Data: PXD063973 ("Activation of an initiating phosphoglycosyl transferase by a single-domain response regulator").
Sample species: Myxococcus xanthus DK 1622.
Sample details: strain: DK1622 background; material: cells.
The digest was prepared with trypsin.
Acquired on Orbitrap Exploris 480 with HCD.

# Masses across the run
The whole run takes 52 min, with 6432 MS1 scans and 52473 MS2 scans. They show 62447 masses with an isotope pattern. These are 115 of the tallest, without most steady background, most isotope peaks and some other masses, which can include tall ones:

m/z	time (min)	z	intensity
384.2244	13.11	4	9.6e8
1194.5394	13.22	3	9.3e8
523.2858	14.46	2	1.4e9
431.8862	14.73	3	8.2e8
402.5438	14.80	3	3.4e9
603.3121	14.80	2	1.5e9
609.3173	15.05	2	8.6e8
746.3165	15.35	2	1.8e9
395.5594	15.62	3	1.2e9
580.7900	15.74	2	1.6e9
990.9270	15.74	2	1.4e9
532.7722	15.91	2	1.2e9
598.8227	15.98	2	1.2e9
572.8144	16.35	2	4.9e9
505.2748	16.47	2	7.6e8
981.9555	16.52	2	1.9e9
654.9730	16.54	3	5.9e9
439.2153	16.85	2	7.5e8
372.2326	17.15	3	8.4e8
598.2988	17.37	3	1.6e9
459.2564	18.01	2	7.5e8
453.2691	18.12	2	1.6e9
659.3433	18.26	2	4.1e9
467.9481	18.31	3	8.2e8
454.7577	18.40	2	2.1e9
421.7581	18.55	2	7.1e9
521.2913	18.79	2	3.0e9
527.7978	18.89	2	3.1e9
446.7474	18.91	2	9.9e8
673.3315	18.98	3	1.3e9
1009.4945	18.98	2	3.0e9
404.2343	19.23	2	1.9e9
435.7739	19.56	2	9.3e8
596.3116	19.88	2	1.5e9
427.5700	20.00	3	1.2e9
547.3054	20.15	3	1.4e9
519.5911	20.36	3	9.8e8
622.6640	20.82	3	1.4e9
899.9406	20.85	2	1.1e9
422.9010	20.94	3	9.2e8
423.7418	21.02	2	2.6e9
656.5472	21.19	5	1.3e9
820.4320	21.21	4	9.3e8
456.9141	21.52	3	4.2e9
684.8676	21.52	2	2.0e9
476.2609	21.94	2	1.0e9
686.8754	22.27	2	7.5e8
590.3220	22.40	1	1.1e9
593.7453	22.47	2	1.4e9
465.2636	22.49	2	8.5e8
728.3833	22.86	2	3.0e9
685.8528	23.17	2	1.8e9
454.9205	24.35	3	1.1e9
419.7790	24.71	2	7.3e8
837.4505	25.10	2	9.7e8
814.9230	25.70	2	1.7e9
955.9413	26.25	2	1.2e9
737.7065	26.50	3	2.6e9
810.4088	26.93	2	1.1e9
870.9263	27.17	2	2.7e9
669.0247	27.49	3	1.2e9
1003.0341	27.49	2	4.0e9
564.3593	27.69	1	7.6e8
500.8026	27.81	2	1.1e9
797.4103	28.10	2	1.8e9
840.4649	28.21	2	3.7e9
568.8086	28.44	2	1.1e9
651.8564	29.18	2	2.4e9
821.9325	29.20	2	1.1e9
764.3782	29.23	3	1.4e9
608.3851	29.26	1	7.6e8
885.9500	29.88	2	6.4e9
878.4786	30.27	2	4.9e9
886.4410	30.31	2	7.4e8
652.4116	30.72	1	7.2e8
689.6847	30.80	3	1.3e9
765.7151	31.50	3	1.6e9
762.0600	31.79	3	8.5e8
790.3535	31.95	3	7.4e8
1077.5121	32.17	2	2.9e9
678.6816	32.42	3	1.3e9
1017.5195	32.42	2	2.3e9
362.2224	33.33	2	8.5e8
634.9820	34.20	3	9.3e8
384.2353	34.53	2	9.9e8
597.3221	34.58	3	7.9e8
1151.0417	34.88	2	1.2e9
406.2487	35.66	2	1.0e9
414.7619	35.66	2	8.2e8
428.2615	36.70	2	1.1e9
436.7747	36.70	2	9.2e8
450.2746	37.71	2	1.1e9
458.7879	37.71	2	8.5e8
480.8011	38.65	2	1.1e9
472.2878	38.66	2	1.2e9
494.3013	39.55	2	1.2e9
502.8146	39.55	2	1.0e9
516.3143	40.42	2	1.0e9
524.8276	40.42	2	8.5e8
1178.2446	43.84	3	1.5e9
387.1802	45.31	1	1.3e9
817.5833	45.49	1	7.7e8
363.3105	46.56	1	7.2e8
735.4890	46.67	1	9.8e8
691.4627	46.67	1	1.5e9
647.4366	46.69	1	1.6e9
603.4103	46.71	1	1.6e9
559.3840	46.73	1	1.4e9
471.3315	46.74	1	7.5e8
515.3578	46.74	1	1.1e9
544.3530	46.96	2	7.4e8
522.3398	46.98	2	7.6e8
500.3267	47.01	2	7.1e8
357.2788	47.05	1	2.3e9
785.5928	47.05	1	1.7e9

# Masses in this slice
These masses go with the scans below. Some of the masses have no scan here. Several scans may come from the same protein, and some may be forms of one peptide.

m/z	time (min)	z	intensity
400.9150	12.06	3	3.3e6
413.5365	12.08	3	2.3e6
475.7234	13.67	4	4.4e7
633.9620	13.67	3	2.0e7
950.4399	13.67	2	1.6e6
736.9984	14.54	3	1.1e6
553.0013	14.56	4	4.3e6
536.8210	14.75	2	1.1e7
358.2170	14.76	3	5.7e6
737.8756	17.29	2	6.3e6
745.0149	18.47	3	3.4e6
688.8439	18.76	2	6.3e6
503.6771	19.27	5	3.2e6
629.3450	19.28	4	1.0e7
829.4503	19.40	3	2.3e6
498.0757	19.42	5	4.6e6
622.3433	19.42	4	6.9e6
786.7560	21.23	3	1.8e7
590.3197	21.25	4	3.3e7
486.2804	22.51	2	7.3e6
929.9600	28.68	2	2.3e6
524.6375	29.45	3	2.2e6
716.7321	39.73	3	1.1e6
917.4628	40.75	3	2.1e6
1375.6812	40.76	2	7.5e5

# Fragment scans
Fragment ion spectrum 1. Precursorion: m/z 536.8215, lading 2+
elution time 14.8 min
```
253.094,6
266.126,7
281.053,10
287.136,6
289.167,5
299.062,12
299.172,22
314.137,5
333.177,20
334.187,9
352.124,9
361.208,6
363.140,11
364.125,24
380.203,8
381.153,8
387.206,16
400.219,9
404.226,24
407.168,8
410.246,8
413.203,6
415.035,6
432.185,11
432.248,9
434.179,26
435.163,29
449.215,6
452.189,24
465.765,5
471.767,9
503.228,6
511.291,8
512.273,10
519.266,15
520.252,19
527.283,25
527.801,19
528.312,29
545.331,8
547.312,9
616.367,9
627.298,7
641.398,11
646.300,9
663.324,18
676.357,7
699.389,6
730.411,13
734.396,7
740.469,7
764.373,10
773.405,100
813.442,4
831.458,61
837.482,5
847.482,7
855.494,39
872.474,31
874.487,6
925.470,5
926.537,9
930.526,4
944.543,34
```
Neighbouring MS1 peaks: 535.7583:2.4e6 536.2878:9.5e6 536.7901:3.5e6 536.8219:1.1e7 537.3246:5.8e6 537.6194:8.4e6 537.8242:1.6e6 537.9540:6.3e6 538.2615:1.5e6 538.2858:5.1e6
Putative peptide: KLTNALVDAK (secure, 99%)
From: OmpA family protein (MXAN_5164, Q1D206)
Fragment ions:
287.136	int(TNA)
333.177	y3
400.219	int(LTNA)
432.248	y4
511.291	b5-NH3
528.312	b5
545.331	y5
616.367	y6
641.398	b6
730.411	y7
740.469	b7
813.442	y8-H2O
831.458	y8
837.482	b8-H2O
855.494	b8
926.537	b9
944.543	y9
Probable second peptide in the scan: AQVPESVVDK (2+, m/z 536.29): b3 299.172, y3 361.208, y5 547.312, y6 676.357, y7 773.405, y8 872.474, b9 925.470

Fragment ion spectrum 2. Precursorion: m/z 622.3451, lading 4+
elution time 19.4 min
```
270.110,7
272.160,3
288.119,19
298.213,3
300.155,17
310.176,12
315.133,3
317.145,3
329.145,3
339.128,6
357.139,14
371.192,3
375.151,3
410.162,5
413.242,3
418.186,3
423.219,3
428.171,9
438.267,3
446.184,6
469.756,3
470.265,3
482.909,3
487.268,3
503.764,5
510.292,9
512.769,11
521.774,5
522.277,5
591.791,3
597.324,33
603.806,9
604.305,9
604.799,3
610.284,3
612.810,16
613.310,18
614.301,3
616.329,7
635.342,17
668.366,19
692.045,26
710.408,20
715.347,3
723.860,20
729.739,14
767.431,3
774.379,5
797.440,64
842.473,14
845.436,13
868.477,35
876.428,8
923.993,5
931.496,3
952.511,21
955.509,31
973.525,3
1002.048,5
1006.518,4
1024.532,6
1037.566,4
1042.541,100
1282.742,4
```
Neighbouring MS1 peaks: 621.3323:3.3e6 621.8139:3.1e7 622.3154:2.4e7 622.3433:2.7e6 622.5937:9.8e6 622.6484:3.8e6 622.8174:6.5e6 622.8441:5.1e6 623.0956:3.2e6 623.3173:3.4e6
Putative peptide: GEIIAVGYGSEKPLVKPDDTAAKK (probable, 90%)
From: OmpA family protein (MXAN_5164, Q1D206)
Fragment ions:
272.160	a3
298.213	int(IIA)
300.155	b3
413.242	b4
423.219	y8++
487.268	y9++
616.329	y17+++
635.342	y18+++
668.366	y19+++
692.045	y20+++
729.739	y21+++
767.431	y22+++
842.473	y16++
845.436	y8
923.993	y17++
952.511	y18++
955.509	y9-H2O
973.525	y9
1002.048	y19++
1037.566	y20++
1282.742	y12
Probable second peptide in the scan: AESSASISSLYK (2+, m/z 621.81): b3 288.119, y2 310.176, b4 375.151, y4 510.292, y5 597.324, y6 710.408, y7 797.440, y8 868.477, y10 1042.541

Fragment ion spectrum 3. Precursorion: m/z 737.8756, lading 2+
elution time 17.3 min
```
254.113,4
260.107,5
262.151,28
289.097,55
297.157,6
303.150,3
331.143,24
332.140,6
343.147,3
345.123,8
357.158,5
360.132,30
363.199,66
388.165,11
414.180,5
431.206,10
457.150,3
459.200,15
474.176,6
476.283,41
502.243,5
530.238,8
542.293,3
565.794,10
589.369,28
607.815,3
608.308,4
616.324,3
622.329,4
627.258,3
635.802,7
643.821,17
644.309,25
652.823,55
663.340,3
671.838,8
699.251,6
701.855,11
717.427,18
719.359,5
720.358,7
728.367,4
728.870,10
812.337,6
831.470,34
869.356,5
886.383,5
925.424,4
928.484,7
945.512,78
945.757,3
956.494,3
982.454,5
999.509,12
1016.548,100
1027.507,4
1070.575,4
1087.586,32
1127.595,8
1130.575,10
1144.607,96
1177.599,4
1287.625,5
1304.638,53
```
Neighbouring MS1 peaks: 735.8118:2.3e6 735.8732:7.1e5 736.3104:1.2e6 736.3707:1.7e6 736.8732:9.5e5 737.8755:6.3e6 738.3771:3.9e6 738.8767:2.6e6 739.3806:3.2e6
Putative peptide: AVC(cam)GAANNQLLTSR (secure, 99%)
From: Glu/Leu/Phe/Val dehydrogenase family protein (MXAN_1074, Q1DDD9)
Fragment ions:
260.107	int(VC(cam))
262.151	y2
289.097	int(C(cam)GA)
303.150	a3
331.143	b3
360.132	int(C(cam)GAA)
363.199	y3
388.165	b4
431.206	a5
459.200	b5
476.283	y4
502.243	a6
530.238	b6
589.369	y5
627.258	b7-NH3
643.821	y12-H2O++
644.309	y12-NH3++
652.823	y12++
717.427	y6
728.870	precursor-H2O++
831.470	y7
869.356	b9-NH3
886.383	b9
928.484	y8-NH3
945.512	y8
1016.548	y9
1087.586	y10
1144.607	y11
1304.638	y12

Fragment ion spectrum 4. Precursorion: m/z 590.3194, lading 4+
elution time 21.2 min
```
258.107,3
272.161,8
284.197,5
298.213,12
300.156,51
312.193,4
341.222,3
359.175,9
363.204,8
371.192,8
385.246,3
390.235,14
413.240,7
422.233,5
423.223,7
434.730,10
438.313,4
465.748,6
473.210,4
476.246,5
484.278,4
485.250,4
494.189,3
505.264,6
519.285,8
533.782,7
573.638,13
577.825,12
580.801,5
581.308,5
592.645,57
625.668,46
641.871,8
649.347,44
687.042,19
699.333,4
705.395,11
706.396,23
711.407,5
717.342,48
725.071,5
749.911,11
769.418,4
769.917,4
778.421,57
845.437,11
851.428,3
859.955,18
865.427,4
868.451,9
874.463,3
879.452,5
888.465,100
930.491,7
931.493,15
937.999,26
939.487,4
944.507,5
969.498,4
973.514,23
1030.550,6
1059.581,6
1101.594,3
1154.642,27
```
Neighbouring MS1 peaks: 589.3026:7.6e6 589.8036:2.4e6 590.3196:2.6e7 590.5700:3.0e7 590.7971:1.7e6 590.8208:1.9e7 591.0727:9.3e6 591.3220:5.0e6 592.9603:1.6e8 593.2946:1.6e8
Relative to scan 2, the neutral mass is about 128.10 Da lighter. Recurring here: that scan's b3 and b4. Shifted by that mass, divided by the ion's charge: that scan's y8 to 717.342 (y7 here), y8++ to 359.175 (y7++ here), y9 to 845.437 (y8 here), y9++ to 423.223 (y8++ here), y12 to 1154.642 (y11 here).
Putative peptide: GEIIAVGYGSEKPLVKPDDTAAK (secure, 99%)
From: OmpA family protein (MXAN_5164, Q1D206)
Fragment ions:
272.161	a3
284.197	int(IAV)
298.213	int(IIA)
300.156	b3
341.222	int(IAVG)
359.175	y7++
385.246	a4
390.235	y4
413.240	b4
423.223	y8++
484.278	b5
505.264	y5
519.285	y15+++
573.638	y16+++
577.825	y11++
592.645	y17+++
625.668	y18+++
641.871	y12++
649.347	y19+++
687.042	y20+++
699.333	y7-H2O
706.396	y13++
717.342	y7
749.911	y14++
769.418	y15-H2O++
769.917	y15-H2O++ isotope
778.421	y15++
845.437	y8
859.955	y16++
879.452	y17-H2O++
888.465	y17++
937.999	y18++
944.507	y9
973.514	y19++
1154.642	y11

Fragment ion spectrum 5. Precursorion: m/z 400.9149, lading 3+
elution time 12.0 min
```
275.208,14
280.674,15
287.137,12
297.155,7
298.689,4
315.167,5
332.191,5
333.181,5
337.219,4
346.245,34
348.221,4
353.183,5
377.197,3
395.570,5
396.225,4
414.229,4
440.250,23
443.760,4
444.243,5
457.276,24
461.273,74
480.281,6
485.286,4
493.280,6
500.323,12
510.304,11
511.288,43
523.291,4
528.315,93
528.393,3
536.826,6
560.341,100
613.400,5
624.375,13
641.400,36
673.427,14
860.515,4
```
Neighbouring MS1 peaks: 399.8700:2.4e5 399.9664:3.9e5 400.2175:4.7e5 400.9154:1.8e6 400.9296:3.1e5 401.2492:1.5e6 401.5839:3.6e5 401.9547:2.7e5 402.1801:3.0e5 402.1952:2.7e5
Against scan 1, the neutral mass is about 128.09 Da heavier. Recurring here: that scan's b5 and b6. Moved by the same mass: that scan's y3 to 461.273 (y4 here), y4 to 560.341 (y5 here), y5 to 673.427 (y6 here).
Putative peptide: KLTNALVDAKK (secure, 99%)
From: OmpA family protein (MXAN_5164, Q1D206)
Fragment ions:
275.208	y2
280.674	y5++
287.137	int(TNA)
315.167	int(DAK)
337.219	y6++
346.245	y3
440.250	b4-NH3
444.243	y4-NH3
457.276	b4
461.273	y4
480.281	y9++
500.323	a5
510.304	b5-H2O
511.288	b5-NH3
528.315	b5
536.826	y10++
560.341	y5
613.400	a6
624.375	b6-NH3
641.400	b6
673.427	y6

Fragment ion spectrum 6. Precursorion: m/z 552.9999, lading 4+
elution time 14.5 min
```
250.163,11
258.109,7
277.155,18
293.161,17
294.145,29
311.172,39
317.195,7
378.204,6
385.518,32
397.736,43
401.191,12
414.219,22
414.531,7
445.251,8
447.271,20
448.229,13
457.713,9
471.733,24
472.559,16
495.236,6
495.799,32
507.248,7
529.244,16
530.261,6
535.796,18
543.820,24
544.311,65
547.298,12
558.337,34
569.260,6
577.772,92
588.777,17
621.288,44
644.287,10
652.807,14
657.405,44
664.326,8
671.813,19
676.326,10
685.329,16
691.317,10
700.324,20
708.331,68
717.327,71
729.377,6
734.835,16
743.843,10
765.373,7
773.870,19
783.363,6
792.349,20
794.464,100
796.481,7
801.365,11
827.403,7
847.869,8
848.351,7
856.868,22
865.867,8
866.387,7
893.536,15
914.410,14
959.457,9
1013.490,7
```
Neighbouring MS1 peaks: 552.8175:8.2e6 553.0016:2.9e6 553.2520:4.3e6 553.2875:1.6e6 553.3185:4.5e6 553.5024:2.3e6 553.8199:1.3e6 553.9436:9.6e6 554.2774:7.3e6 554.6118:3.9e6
Putative peptide: YITTEDSGTSPDDMEHVRR (secure, 99%)
From: Glu/Leu/Phe/Val dehydrogenase family protein (MXAN_1074, Q1DDD9)
Fragment ions:
277.155	b2
378.204	b3
385.518	y9+++
414.219	y6++
414.531	y10+++
471.733	y7++
529.244	y8++
569.260	y9-NH3++
577.772	y9++
621.288	y10++
671.813	y11++
691.317	y12-H2O++
700.324	y12++
734.835	y13-H2O++
743.843	y13++
792.349	b7-H2O
856.868	y15-H2O++
865.867	y15++
Probable second peptide in the scan: NPVHVLQAAR (2+, m/z 552.82): b3 311.172, y3 317.195, y4 445.251, b4 448.229, b5 547.298, y5 558.337, y6 657.405, y7 794.464, y8 893.536

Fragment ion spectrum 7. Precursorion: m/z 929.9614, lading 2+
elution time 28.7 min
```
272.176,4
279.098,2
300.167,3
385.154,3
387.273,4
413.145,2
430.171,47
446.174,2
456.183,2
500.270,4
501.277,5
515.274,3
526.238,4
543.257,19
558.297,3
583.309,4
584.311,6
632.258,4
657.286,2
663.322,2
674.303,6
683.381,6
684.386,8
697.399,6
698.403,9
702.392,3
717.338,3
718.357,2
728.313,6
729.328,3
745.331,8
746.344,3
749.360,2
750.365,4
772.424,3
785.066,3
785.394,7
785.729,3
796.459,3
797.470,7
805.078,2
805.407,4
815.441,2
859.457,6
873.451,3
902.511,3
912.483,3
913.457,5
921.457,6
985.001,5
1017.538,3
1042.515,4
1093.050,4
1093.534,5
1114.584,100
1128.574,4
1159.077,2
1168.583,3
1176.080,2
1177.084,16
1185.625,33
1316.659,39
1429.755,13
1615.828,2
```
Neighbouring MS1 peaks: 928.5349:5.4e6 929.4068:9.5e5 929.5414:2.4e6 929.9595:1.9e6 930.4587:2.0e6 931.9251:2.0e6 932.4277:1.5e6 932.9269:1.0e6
Putative peptide: NEWIMAPSASAQADVIR (secure, 99%)
From: Polyketide synthase type I (MXAN_4301, Q1D4E7)
Fragment ions:
387.273	y3
413.145	b3-NH3
430.171	b3
500.270	y10-H2O++
526.238	b4-NH3
543.257	b4
584.311	y12-H2O++
674.303	b5
683.381	y6-H2O
717.338	a6
728.313	b6-NH3
745.331	b6
772.424	y7
859.457	y8
912.483	y9-H2O
913.457	y9-NH3
921.457	precursor-NH3++
1017.538	y10
1114.584	y11
1168.583	y12-NH3
1185.625	y12
1316.659	y13
1429.755	y14
1615.828	y15

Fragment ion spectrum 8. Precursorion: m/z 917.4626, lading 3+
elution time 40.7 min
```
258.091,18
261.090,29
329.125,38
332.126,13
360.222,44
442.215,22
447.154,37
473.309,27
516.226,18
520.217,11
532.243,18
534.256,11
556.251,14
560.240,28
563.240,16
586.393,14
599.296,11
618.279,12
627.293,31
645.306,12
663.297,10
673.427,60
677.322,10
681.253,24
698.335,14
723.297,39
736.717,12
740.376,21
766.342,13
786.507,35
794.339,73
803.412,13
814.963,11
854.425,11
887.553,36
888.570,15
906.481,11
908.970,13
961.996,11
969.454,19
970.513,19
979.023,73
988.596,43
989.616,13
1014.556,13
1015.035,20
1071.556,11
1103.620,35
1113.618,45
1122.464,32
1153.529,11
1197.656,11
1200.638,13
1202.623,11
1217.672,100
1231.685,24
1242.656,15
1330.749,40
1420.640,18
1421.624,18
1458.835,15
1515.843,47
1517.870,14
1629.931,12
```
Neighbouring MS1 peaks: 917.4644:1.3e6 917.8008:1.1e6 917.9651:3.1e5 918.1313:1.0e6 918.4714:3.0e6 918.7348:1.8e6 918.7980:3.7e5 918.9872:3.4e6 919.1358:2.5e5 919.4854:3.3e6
Putative peptide: MEADIYAPC(cam)ALGGAINDTTLSLLNVK (secure, 99%)
From: Glu/Leu/Phe/Val dehydrogenase family protein (MXAN_1074, Q1DDD9)
Fragment ions:
258.091	int(PC(cam))
261.090	b2
329.125	int(APC(cam))
332.126	b3
360.222	y3
442.215	int(PC(cam)AL)
447.154	b4
473.309	y4
532.243	a5
556.251	int(PC(cam)ALGG)
560.240	b5
586.393	y5
673.427	y6
723.297	b6
766.342	a7
786.507	y7
794.339	b7
814.963	y16++
887.553	y8
970.513	y19-NH3++
979.023	y19++
988.596	y9
1014.556	y20++
1103.620	y10
1122.464	b10
1200.638	y11-NH3
1217.672	y11
1330.749	y12
1420.640	b14
1458.835	y14
1515.843	y15

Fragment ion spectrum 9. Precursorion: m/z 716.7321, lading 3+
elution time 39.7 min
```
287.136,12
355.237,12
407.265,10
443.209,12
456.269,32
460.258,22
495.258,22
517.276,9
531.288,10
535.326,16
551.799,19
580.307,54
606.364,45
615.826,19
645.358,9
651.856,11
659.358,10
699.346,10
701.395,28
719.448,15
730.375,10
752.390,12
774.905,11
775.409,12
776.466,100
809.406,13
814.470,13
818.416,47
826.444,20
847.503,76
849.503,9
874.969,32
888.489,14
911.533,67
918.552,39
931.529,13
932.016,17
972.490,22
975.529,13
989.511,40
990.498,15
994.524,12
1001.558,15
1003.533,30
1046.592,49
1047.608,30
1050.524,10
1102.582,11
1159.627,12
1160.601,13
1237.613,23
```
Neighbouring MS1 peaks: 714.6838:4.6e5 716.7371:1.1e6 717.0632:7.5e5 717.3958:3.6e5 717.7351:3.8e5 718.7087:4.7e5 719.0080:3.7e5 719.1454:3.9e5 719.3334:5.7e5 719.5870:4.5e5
Putative peptide: LGAISNNVGYLGAAAGIAQFIK (secure, 99%)
From: Polyketide synthase type I (MXAN_4301, Q1D4E7)
Fragment ions:
355.237	b4
407.265	y3
460.258	int(IAQF)
535.326	y4
606.364	y5
719.448	y6
752.390	b8-NH3
776.466	y7
809.406	b9-NH3
826.444	b9
847.503	y8
888.489	y18-H2O++
918.552	y9
972.490	b10-NH3
989.511	b10
1046.592	y11
1102.582	b11
1159.627	b12

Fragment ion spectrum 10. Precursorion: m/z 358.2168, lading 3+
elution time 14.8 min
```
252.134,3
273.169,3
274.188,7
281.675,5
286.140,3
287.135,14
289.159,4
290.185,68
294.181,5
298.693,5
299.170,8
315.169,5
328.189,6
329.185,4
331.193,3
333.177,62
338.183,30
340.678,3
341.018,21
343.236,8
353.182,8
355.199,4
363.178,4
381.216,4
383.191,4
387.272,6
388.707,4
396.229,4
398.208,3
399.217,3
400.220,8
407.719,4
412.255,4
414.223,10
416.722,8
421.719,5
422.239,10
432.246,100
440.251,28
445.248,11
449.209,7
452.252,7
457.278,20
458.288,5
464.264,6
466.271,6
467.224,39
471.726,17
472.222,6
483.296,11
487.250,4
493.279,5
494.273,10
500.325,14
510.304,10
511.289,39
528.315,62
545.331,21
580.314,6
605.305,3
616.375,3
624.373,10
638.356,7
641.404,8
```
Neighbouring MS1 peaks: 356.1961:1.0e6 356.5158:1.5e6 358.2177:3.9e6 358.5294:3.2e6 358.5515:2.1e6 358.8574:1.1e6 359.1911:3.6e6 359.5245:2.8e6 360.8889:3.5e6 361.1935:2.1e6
The same neutral mass as scan 1, in a different charge state and at about the same time. Shared peaks include scan 1's b5, b6, y3, y4 and y5.
Putative peptide: KLTNALVDAK (secure, 98%)
From: OmpA family protein (MXAN_5164, Q1D206)
Fragment ions:
273.169	y5++
286.140	int(VDA)
287.135	int(TNA)
299.170	int(NAL)
315.169	y3-H2O
328.189	int(LVD)
329.185	int(LTN)
333.177	y3
343.236	b3
400.220	int(LTNA)
407.719	y8-NH3++
432.246	y4
440.251	b4-NH3
457.278	b4
464.264	y9-NH3++
510.304	b5-H2O
511.289	b5-NH3
528.315	b5
545.331	y5
624.373	b6-NH3
641.404	b6

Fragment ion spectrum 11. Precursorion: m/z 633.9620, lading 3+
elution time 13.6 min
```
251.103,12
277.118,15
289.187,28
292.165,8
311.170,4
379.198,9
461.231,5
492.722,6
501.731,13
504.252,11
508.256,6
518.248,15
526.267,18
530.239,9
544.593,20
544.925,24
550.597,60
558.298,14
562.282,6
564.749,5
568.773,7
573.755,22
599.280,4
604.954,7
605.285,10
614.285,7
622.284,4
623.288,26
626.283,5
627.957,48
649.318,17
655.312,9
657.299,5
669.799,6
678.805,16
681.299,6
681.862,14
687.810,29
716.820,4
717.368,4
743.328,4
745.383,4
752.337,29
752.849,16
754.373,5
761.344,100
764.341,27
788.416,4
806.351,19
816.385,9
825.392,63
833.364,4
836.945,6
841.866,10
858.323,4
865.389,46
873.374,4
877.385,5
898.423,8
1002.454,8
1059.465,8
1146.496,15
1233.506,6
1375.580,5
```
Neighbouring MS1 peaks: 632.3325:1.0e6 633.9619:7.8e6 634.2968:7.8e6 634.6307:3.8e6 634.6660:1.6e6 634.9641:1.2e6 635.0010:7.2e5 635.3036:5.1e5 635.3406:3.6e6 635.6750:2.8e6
Putative peptide: SYKFEVSGHTDSTGDAAK (secure, 99%)
From: OmpA family protein (MXAN_5164, Q1D206)
Fragment ions:
251.103	b2
277.118	int(FE)
289.187	y3
292.165	int(YK)
379.198	b3
461.231	y5
492.722	y10-H2O++
501.731	y10++
508.256	b4-H2O
518.248	b9++
526.267	b4
530.239	y11++
550.597	y16+++
562.282	y6
564.749	y12-H2O++
568.773	b10++
573.755	y12++
604.954	y17+++
605.285	y17+++ isotope
614.285	y13-H2O++
623.288	y13++
626.283	b11++
627.957	precursor-H2O+++
649.318	y7
655.312	b5
669.799	b12++
678.805	y14-H2O++
687.810	y14++
752.337	y15-H2O++
754.373	b6
761.344	y15++
764.341	y8
806.351	b15++
816.385	y16-H2O++
825.392	y16++
833.364	b16-NH3++
841.866	b16++
865.389	y9
877.385	b17++
898.423	b8
1002.454	y10
1059.465	y11
1146.496	y12

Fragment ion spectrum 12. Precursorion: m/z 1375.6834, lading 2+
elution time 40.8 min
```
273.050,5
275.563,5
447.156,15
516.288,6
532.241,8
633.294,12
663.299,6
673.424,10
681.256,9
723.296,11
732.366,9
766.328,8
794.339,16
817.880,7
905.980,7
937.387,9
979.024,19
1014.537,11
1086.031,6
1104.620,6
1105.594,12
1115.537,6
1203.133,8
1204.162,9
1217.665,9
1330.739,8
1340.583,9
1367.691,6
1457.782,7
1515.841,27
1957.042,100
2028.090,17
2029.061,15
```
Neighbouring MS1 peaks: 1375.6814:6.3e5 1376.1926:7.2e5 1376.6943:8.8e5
Same neutral mass as scan 8, at another charge and at about the same time. The peaks in common include scan 8's b6, b7, y6, y11, y12, y15, y19++ and y20++.
Putative peptide: MEADIYAPC(cam)ALGGAINDTTLSLLNVK (probable, 90%)
From: Glu/Leu/Phe/Val dehydrogenase family protein (MXAN_1074, Q1DDD9)
Fragment ions:
447.156	b4
673.424	y6
723.296	b6
794.339	b7
979.024	y19++
1014.537	y20++
1217.665	y11
1330.739	y12
1515.841	y15
1957.042	y19
2028.090	y20

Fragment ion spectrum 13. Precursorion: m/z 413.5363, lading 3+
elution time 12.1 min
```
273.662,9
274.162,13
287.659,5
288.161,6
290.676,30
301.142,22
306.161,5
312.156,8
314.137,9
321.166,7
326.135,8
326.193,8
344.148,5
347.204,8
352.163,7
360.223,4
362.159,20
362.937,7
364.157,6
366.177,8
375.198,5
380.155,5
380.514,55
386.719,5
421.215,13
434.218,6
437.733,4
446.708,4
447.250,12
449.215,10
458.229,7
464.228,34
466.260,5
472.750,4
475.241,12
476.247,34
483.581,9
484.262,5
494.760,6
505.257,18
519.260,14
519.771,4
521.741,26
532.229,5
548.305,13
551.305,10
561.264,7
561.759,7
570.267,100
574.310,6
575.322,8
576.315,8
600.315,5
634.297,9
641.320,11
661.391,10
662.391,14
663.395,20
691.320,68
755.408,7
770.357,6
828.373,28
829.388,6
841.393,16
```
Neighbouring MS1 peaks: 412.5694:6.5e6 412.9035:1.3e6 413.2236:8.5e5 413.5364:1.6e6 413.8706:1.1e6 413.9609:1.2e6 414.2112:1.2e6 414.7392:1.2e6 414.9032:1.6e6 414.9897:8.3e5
Putative peptide: VPDVHGEAQMR (secure, 99%)
From: Polyketide synthase type I (MXAN_4301, Q1D4E7)
Fragment ions:
306.161	y2
312.156	b3
352.163	int(DVH)
380.514	y10+++
434.218	y3
449.215	int(PDVH)
464.228	y8++
505.257	y4
521.741	y9++
561.264	y10-H2O++
561.759	y10-NH3++
570.267	y10++
634.297	y5
691.320	y6
828.373	y7
Probable second peptide in the scan: HSHLVLTSAAAK (3+, m/z 412.23): y4 360.223, b3 362.159, b4 475.241, y6 548.305, b5 574.310, y7 661.391

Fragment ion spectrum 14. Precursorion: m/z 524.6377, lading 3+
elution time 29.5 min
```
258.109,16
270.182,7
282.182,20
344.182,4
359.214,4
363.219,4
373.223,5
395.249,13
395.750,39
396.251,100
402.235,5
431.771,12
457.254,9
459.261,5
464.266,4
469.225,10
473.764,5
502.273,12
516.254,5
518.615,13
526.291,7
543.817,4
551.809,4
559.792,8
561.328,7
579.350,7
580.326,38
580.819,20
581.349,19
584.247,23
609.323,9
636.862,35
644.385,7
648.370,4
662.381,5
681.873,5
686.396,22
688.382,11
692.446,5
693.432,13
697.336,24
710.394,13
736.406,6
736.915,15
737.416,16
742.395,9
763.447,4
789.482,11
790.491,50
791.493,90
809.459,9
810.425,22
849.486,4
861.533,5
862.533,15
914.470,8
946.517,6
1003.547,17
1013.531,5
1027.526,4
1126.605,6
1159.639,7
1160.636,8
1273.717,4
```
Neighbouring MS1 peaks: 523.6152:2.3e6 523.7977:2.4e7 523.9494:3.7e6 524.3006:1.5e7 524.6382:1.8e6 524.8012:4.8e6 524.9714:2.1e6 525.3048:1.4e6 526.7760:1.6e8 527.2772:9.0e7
Putative peptide: VTVLGVGHVGMYLVK (secure, 99%)
From: Glu/Leu/Phe/Val dehydrogenase family protein (MXAN_1074, Q1DDD9)
Fragment ions:
270.182	int(VLG)
282.182	b3-H2O
373.223	b8-H2O++
473.764	y8++
502.273	y9++
551.809	y10++
580.326	y11++
636.862	y12++
686.396	y13++
710.394	y6
736.915	y14++
737.416	y14++ isotope
763.447	b8
809.459	y7
946.517	y8
1003.547	y9
1159.639	y11
1160.636	y11 isotope

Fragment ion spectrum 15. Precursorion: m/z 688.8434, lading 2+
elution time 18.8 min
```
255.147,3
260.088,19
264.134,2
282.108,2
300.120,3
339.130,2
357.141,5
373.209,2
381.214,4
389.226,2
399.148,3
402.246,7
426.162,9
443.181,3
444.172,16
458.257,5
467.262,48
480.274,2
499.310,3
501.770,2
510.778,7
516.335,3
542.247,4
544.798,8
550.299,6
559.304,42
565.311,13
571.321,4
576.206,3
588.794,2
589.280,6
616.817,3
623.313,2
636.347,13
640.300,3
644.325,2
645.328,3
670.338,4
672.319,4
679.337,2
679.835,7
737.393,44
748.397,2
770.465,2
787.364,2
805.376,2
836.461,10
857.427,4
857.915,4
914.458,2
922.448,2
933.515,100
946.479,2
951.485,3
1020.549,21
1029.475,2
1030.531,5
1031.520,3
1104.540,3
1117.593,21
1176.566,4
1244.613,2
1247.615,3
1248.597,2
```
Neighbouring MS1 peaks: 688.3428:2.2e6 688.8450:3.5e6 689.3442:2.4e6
Putative peptide: SGDPSPVTAYGVAR (secure, 99%)
From: Glu/Leu/Phe/Val dehydrogenase family protein (MXAN_1074, Q1DDD9)
Fragment ions:
260.088	b3
282.108	int(DPS-H2O)
300.120	int(DPS)
339.130	b4-H2O
357.141	b4
381.214	int(PSPV)
402.246	y4
426.162	b5-H2O
444.172	b5
458.257	y9-H2O++
467.262	y9++
501.770	y10-H2O++
510.778	y10++
550.299	y11-H2O++
559.304	y11++
565.311	y5
616.817	y12++
636.347	y6
640.300	b7
645.328	y13++
679.835	precursor-H2O++
737.393	y7
836.461	y8
933.515	y9
1020.549	y10
1117.593	y11

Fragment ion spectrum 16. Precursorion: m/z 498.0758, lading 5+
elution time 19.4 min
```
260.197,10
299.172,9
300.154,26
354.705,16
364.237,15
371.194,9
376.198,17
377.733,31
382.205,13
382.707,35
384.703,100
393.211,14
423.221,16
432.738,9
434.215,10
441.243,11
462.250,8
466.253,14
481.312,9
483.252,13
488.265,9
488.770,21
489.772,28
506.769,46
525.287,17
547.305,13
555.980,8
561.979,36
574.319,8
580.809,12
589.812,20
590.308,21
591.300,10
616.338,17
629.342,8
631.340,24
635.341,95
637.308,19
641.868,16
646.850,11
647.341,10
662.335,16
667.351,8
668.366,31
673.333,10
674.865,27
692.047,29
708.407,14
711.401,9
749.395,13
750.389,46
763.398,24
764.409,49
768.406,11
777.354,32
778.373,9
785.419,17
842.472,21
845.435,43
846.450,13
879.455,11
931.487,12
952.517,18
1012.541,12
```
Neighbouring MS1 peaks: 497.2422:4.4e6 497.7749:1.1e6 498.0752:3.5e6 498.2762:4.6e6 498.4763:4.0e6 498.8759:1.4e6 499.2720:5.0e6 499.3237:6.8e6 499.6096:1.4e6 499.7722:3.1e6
Same neutral mass as scan 2, in a different charge state and at about the same time. Shared peaks include that scan's y8, y8++, y16++, y17+++, y18++, y18+++, y19+++ and y20+++.
Putative peptide: GEIIAVGYGSEKPLVKPDDTAAKK (probable, 90%)
From: OmpA family protein (MXAN_5164, Q1D206)
Fragment ions:
300.154	b3
423.221	y8++
561.979	y16+++
616.338	y17+++
635.341	y18+++
641.868	y12++
668.366	y19+++
692.047	y20+++
785.419	b8-H2O
842.472	y16++
845.435	y8
952.517	y18++

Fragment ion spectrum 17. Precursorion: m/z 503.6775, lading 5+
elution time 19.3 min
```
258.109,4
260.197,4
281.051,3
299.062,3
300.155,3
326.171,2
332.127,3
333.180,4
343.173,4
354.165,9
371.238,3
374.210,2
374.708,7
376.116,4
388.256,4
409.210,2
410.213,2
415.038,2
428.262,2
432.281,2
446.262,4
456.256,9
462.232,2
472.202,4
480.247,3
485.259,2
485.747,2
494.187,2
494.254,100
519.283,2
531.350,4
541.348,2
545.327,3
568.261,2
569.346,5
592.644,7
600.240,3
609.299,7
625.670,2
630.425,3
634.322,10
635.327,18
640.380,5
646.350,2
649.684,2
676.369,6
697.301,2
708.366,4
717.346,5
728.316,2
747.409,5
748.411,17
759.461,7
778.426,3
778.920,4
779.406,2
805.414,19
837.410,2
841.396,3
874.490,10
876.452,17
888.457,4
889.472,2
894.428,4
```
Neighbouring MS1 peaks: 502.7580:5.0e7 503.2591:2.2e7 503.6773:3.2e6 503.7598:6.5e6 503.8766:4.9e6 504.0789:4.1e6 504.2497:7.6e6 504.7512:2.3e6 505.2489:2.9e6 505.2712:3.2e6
Putative peptide: RGEIIAVGYGSEKPLVKPDDTAAK (uncertain, 45%) or other (uncertain, 55%)
From: OmpA family protein (MXAN_5164, Q1D206), if the peptide is right
Fragment ions:
343.173	b3
428.262	a4
456.256	b4
519.283	y15+++
541.348	a5
569.346	b5
592.644	y17+++
625.670	y18+++
640.380	b6
717.346	y7
778.426	y15++
778.920	y15++ isotope
888.457	y17++

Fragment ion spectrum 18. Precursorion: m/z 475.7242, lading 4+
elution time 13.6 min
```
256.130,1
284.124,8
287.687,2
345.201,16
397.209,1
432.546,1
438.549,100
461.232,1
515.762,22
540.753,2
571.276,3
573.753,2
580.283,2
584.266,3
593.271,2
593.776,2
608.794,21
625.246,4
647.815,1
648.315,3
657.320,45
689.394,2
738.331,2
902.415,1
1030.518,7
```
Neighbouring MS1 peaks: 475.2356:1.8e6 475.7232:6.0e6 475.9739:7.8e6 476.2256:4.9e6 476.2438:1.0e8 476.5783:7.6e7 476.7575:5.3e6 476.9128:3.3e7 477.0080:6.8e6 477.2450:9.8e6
Putative peptide: SYKFEVSGHTDSTGDAAK (uncertain, 60%) or other (uncertain, 40%)
From: OmpA family protein (MXAN_5164, Q1D206), if the peptide is right
Fragment ions:
461.232	y5
573.753	y12++
Probable second peptide in the scan: IPGEPEDDRALSK (3+, m/z 476.24): b4 397.209, y6 689.394, b7 738.331, y9 1030.518

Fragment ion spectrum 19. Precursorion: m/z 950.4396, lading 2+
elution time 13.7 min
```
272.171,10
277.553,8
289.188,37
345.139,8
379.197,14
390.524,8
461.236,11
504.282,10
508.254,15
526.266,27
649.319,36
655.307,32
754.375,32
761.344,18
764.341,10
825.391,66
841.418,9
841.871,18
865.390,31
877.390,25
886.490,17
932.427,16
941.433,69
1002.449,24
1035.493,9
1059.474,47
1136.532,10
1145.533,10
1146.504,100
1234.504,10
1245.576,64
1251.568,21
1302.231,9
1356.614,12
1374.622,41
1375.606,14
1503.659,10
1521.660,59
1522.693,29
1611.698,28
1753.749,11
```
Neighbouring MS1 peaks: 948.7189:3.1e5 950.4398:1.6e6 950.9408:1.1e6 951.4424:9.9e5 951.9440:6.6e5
Same neutral mass as scan 11, in a different charge state and at about the same time. Recurring here: scan 11's y7, y8, y9, y10, y11, y12, y15++ and y16++.
Putative peptide: SYKFEVSGHTDSTGDAAK (secure, 99%)
From: OmpA family protein (MXAN_5164, Q1D206)
Fragment ions:
289.188	y3
345.139	int(TGDA)
379.197	b3
461.236	y5
504.282	int(KFEV)
508.254	b4-H2O
526.266	b4
649.319	y7
655.307	b5
754.375	b6
761.344	y15++
764.341	y8
825.391	y16++
841.418	b7
841.871	b16++
865.390	y9
877.390	b17++
941.433	precursor-H2O++
1002.449	y10
1035.493	b9
1059.474	y11
1136.532	b10
1146.504	y12
1245.576	y13
1251.568	b11
1356.614	y14-H2O
1374.622	y14
1503.659	y15-H2O
1611.698	b15
1753.749	b17

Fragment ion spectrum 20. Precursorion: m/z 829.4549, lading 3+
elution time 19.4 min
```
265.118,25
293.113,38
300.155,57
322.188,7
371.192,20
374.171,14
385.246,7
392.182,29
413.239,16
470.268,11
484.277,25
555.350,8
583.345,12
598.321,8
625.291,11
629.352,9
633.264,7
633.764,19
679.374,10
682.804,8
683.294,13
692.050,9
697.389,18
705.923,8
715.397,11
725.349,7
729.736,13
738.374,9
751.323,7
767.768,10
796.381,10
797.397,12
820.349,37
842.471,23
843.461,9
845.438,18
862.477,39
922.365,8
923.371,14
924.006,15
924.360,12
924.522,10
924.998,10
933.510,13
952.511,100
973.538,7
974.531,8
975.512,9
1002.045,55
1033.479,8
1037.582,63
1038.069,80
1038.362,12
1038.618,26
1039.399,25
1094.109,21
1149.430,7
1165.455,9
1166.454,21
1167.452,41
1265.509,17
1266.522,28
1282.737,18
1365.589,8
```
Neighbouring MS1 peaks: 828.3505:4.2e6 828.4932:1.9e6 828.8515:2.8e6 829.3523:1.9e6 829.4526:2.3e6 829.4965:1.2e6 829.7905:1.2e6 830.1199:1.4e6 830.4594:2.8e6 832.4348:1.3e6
The same neutral mass as scan 16, at another charge and at about the same time. Shared peaks include scan 16's b3, y8, y16++ and y18++.
Putative peptide: GEIIAVGYGSEKPLVKPDDTAAKK (probable, 90%)
From: OmpA family protein (MXAN_5164, Q1D206)
Fragment ions:
300.155	b3
385.246	a4
413.239	b4
484.277	b5
555.350	a6
583.345	b6
705.923	y13++
729.736	y21+++
842.471	y16++
845.438	y8
924.006	y17++
952.511	y18++
973.538	y9
1002.045	y19++
1094.109	y21++
1282.737	y12

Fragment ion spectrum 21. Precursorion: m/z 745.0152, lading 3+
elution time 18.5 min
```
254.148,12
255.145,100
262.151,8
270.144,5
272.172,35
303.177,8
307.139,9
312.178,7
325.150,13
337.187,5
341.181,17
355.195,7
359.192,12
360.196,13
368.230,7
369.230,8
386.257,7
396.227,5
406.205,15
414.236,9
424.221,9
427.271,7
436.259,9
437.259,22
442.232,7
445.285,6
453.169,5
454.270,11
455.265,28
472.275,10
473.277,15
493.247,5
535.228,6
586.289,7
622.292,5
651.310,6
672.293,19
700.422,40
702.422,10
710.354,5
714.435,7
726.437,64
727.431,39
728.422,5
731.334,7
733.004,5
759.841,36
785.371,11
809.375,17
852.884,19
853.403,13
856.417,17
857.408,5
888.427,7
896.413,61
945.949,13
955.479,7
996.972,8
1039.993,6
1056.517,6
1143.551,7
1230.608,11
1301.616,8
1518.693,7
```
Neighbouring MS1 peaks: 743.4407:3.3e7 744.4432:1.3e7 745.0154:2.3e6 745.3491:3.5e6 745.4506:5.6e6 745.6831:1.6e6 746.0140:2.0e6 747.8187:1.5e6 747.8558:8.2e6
Putative peptide: GPSTVSSVGC(cam)ASSTVALHEAC(cam)R (secure, 99%)
From: Polyketide synthase type I (MXAN_4301, Q1D4E7)
Fragment ions:
325.150	b4-H2O
359.192	int(STVA)
414.236	a5
424.221	b5-H2O
442.232	b5
535.228	y4
651.310	y12++
672.293	y5
731.334	y13++
759.841	y14++
785.371	y6
809.375	y15++
852.884	y16++
856.417	y7
896.413	y17++
945.949	y18++
955.479	y8
1039.993	y20++
1056.517	y9
1143.551	y10
1230.608	y11
1301.616	y12
1518.693	y14

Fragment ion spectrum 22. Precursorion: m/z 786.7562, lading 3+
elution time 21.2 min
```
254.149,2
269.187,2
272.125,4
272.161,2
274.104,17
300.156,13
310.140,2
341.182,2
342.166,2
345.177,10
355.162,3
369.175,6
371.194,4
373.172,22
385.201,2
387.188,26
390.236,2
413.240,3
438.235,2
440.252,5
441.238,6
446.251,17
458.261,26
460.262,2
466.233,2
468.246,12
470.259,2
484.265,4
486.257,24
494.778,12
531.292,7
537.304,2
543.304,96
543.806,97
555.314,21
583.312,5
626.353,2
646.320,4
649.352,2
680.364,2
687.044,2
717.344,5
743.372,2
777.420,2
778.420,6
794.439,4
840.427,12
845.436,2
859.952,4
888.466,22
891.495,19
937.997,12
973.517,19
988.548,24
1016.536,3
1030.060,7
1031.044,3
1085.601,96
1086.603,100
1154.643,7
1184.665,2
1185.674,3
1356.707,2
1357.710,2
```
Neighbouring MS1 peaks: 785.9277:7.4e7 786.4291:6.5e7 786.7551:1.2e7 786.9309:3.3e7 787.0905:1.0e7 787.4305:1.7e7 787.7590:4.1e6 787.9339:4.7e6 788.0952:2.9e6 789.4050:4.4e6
The same neutral mass as scan 4, at another charge and at about the same time. Shared peaks include that scan's y8, y11, y15++, y16++, y17++, y18++, y19++ and y20+++.
Putative peptide: GEIIAVGYGSEKPLVKPDDTAAK (secure, 99%)
From: OmpA family protein (MXAN_5164, Q1D206)
Fragment ions:
272.161	a3
274.104	int(GSE)
300.156	b3
341.182	int(KPD)
345.177	int(SEK)
390.236	y4
413.240	b4
440.252	int(VKPD)
687.044	y20+++
717.344	y7
778.420	y15++
845.436	y8
859.952	y16++
888.466	y17++
937.997	y18++
973.517	y19++
1030.060	y20++
1086.603	y21++
1154.643	y11

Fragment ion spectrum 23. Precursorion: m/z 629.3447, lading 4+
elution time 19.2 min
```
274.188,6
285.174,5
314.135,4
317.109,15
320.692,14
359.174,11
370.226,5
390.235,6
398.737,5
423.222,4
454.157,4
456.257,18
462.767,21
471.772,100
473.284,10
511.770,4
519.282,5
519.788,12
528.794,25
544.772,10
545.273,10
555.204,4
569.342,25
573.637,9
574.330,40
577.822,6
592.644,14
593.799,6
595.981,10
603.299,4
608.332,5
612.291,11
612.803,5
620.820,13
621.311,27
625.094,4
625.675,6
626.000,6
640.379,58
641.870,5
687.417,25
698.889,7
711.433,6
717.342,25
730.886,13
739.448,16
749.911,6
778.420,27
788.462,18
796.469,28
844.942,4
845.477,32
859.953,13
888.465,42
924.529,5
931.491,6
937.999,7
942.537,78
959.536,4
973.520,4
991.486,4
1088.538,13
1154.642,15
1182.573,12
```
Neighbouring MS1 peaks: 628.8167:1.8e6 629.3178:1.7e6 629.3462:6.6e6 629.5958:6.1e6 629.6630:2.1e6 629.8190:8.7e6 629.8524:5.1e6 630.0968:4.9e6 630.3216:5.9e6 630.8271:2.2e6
Compared with scan 4, this peptide measures about 156.10 Da heavier. Recurring here: that scan's y15++, y15+++, y16++, y16+++, y17++, y17+++, y18++ and y19++. Moved by the same mass: that scan's b3 to 456.257 (b4 here), b4 to 569.342 (b5 here), b5 to 640.379 (b6 here).
Putative peptide: RGEIIAVGYGSEKPLVKPDDTAAK (secure, 99%)
From: OmpA family protein (MXAN_5164, Q1D206)
Fragment ions:
285.174	b5++
320.692	b6++
359.174	y7++
370.226	b7++
390.235	y4
398.737	b8++
423.222	y8++
456.257	b4
519.282	y15+++
569.342	b5
573.637	y16+++
577.822	y11++
592.644	y17+++
625.094	precursor-NH3++++
640.379	b6
641.870	y12++
717.342	y7
739.448	b7
749.911	y14++
778.420	y15++
796.469	b8
859.953	y16++
888.465	y17++
937.999	y18++
959.536	b9
973.520	y19++
1154.642	y11

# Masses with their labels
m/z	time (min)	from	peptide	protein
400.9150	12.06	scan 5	KLTNALVDAKK	OmpA family protein (Q1D206)
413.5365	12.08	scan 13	VPDVHGEAQMR	Polyketide synthase type I (Q1D4E7)
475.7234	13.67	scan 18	SYKFEVSGHTDSTGDAAK (uncertain)	OmpA family protein (Q1D206), if the peptide is right
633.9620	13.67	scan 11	SYKFEVSGHTDSTGDAAK	OmpA family protein (Q1D206)
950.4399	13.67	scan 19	SYKFEVSGHTDSTGDAAK	OmpA family protein (Q1D206)
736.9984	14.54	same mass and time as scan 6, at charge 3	YITTEDSGTSPDDMEHVRR	Glu/Leu/Phe/Val dehydrogenase family protein (Q1DDD9)
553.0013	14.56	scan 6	YITTEDSGTSPDDMEHVRR	Glu/Leu/Phe/Val dehydrogenase family protein (Q1DDD9)
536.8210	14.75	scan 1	KLTNALVDAK	OmpA family protein (Q1D206)
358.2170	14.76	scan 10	KLTNALVDAK	OmpA family protein (Q1D206)
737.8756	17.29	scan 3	AVC(cam)GAANNQLLTSR	Glu/Leu/Phe/Val dehydrogenase family protein (Q1DDD9)
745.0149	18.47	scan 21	GPSTVSSVGC(cam)ASSTVALHEAC(cam)R	Polyketide synthase type I (Q1D4E7)
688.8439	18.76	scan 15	SGDPSPVTAYGVAR	Glu/Leu/Phe/Val dehydrogenase family protein (Q1DDD9)
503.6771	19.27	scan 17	RGEIIAVGYGSEKPLVKPDDTAAK (only a guess)	OmpA family protein (Q1D206), if the peptide is right
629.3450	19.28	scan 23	RGEIIAVGYGSEKPLVKPDDTAAK	OmpA family protein (Q1D206)
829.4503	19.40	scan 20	GEIIAVGYGSEKPLVKPDDTAAKK	OmpA family protein (Q1D206)
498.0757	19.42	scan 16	GEIIAVGYGSEKPLVKPDDTAAKK	OmpA family protein (Q1D206)
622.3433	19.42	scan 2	GEIIAVGYGSEKPLVKPDDTAAKK	OmpA family protein (Q1D206)
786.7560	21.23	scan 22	GEIIAVGYGSEKPLVKPDDTAAK	OmpA family protein (Q1D206)
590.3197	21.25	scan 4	GEIIAVGYGSEKPLVKPDDTAAK	OmpA family protein (Q1D206)
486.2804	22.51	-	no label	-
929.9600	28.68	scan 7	NEWIMAPSASAQADVIR	Polyketide synthase type I (Q1D4E7)
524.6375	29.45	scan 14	VTVLGVGHVGMYLVK	Glu/Leu/Phe/Val dehydrogenase family protein (Q1DDD9)
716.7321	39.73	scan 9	LGAISNNVGYLGAAAGIAQFIK	Polyketide synthase type I (Q1D4E7)
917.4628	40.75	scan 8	MEADIYAPC(cam)ALGGAINDTTLSLLNVK	Glu/Leu/Phe/Val dehydrogenase family protein (Q1DDD9)
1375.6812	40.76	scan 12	MEADIYAPC(cam)ALGGAINDTTLSLLNVK	Glu/Leu/Phe/Val dehydrogenase family protein (Q1DDD9)

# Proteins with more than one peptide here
- Scans 1, 2, 4, 5, 10, 11, 16, 19, 20, 22 and 23: 6 peptides of OmpA family protein (MXAN_5164, Q1D206). These scans cover residues 76-86, 95-112 and 135-159 of its 171 residues. Scans 17 and 18 may belong here too.
- Scans 3, 6, 8, 12, 14 and 15: 5 peptides of Glu/Leu/Phe/Val dehydrogenase family protein (MXAN_1074, Q1DDD9). These scans cover residues 111-129, 141-154, 174-188 and 227-266 of its 343 residues.
- Scans 7, 9, 13 and 21: 4 peptides of Polyketide synthase type I (MXAN_4301, Q1D4E7). These scans cover residues 190-211, 298-314, 362-383 and 627-637 of its 761 residues.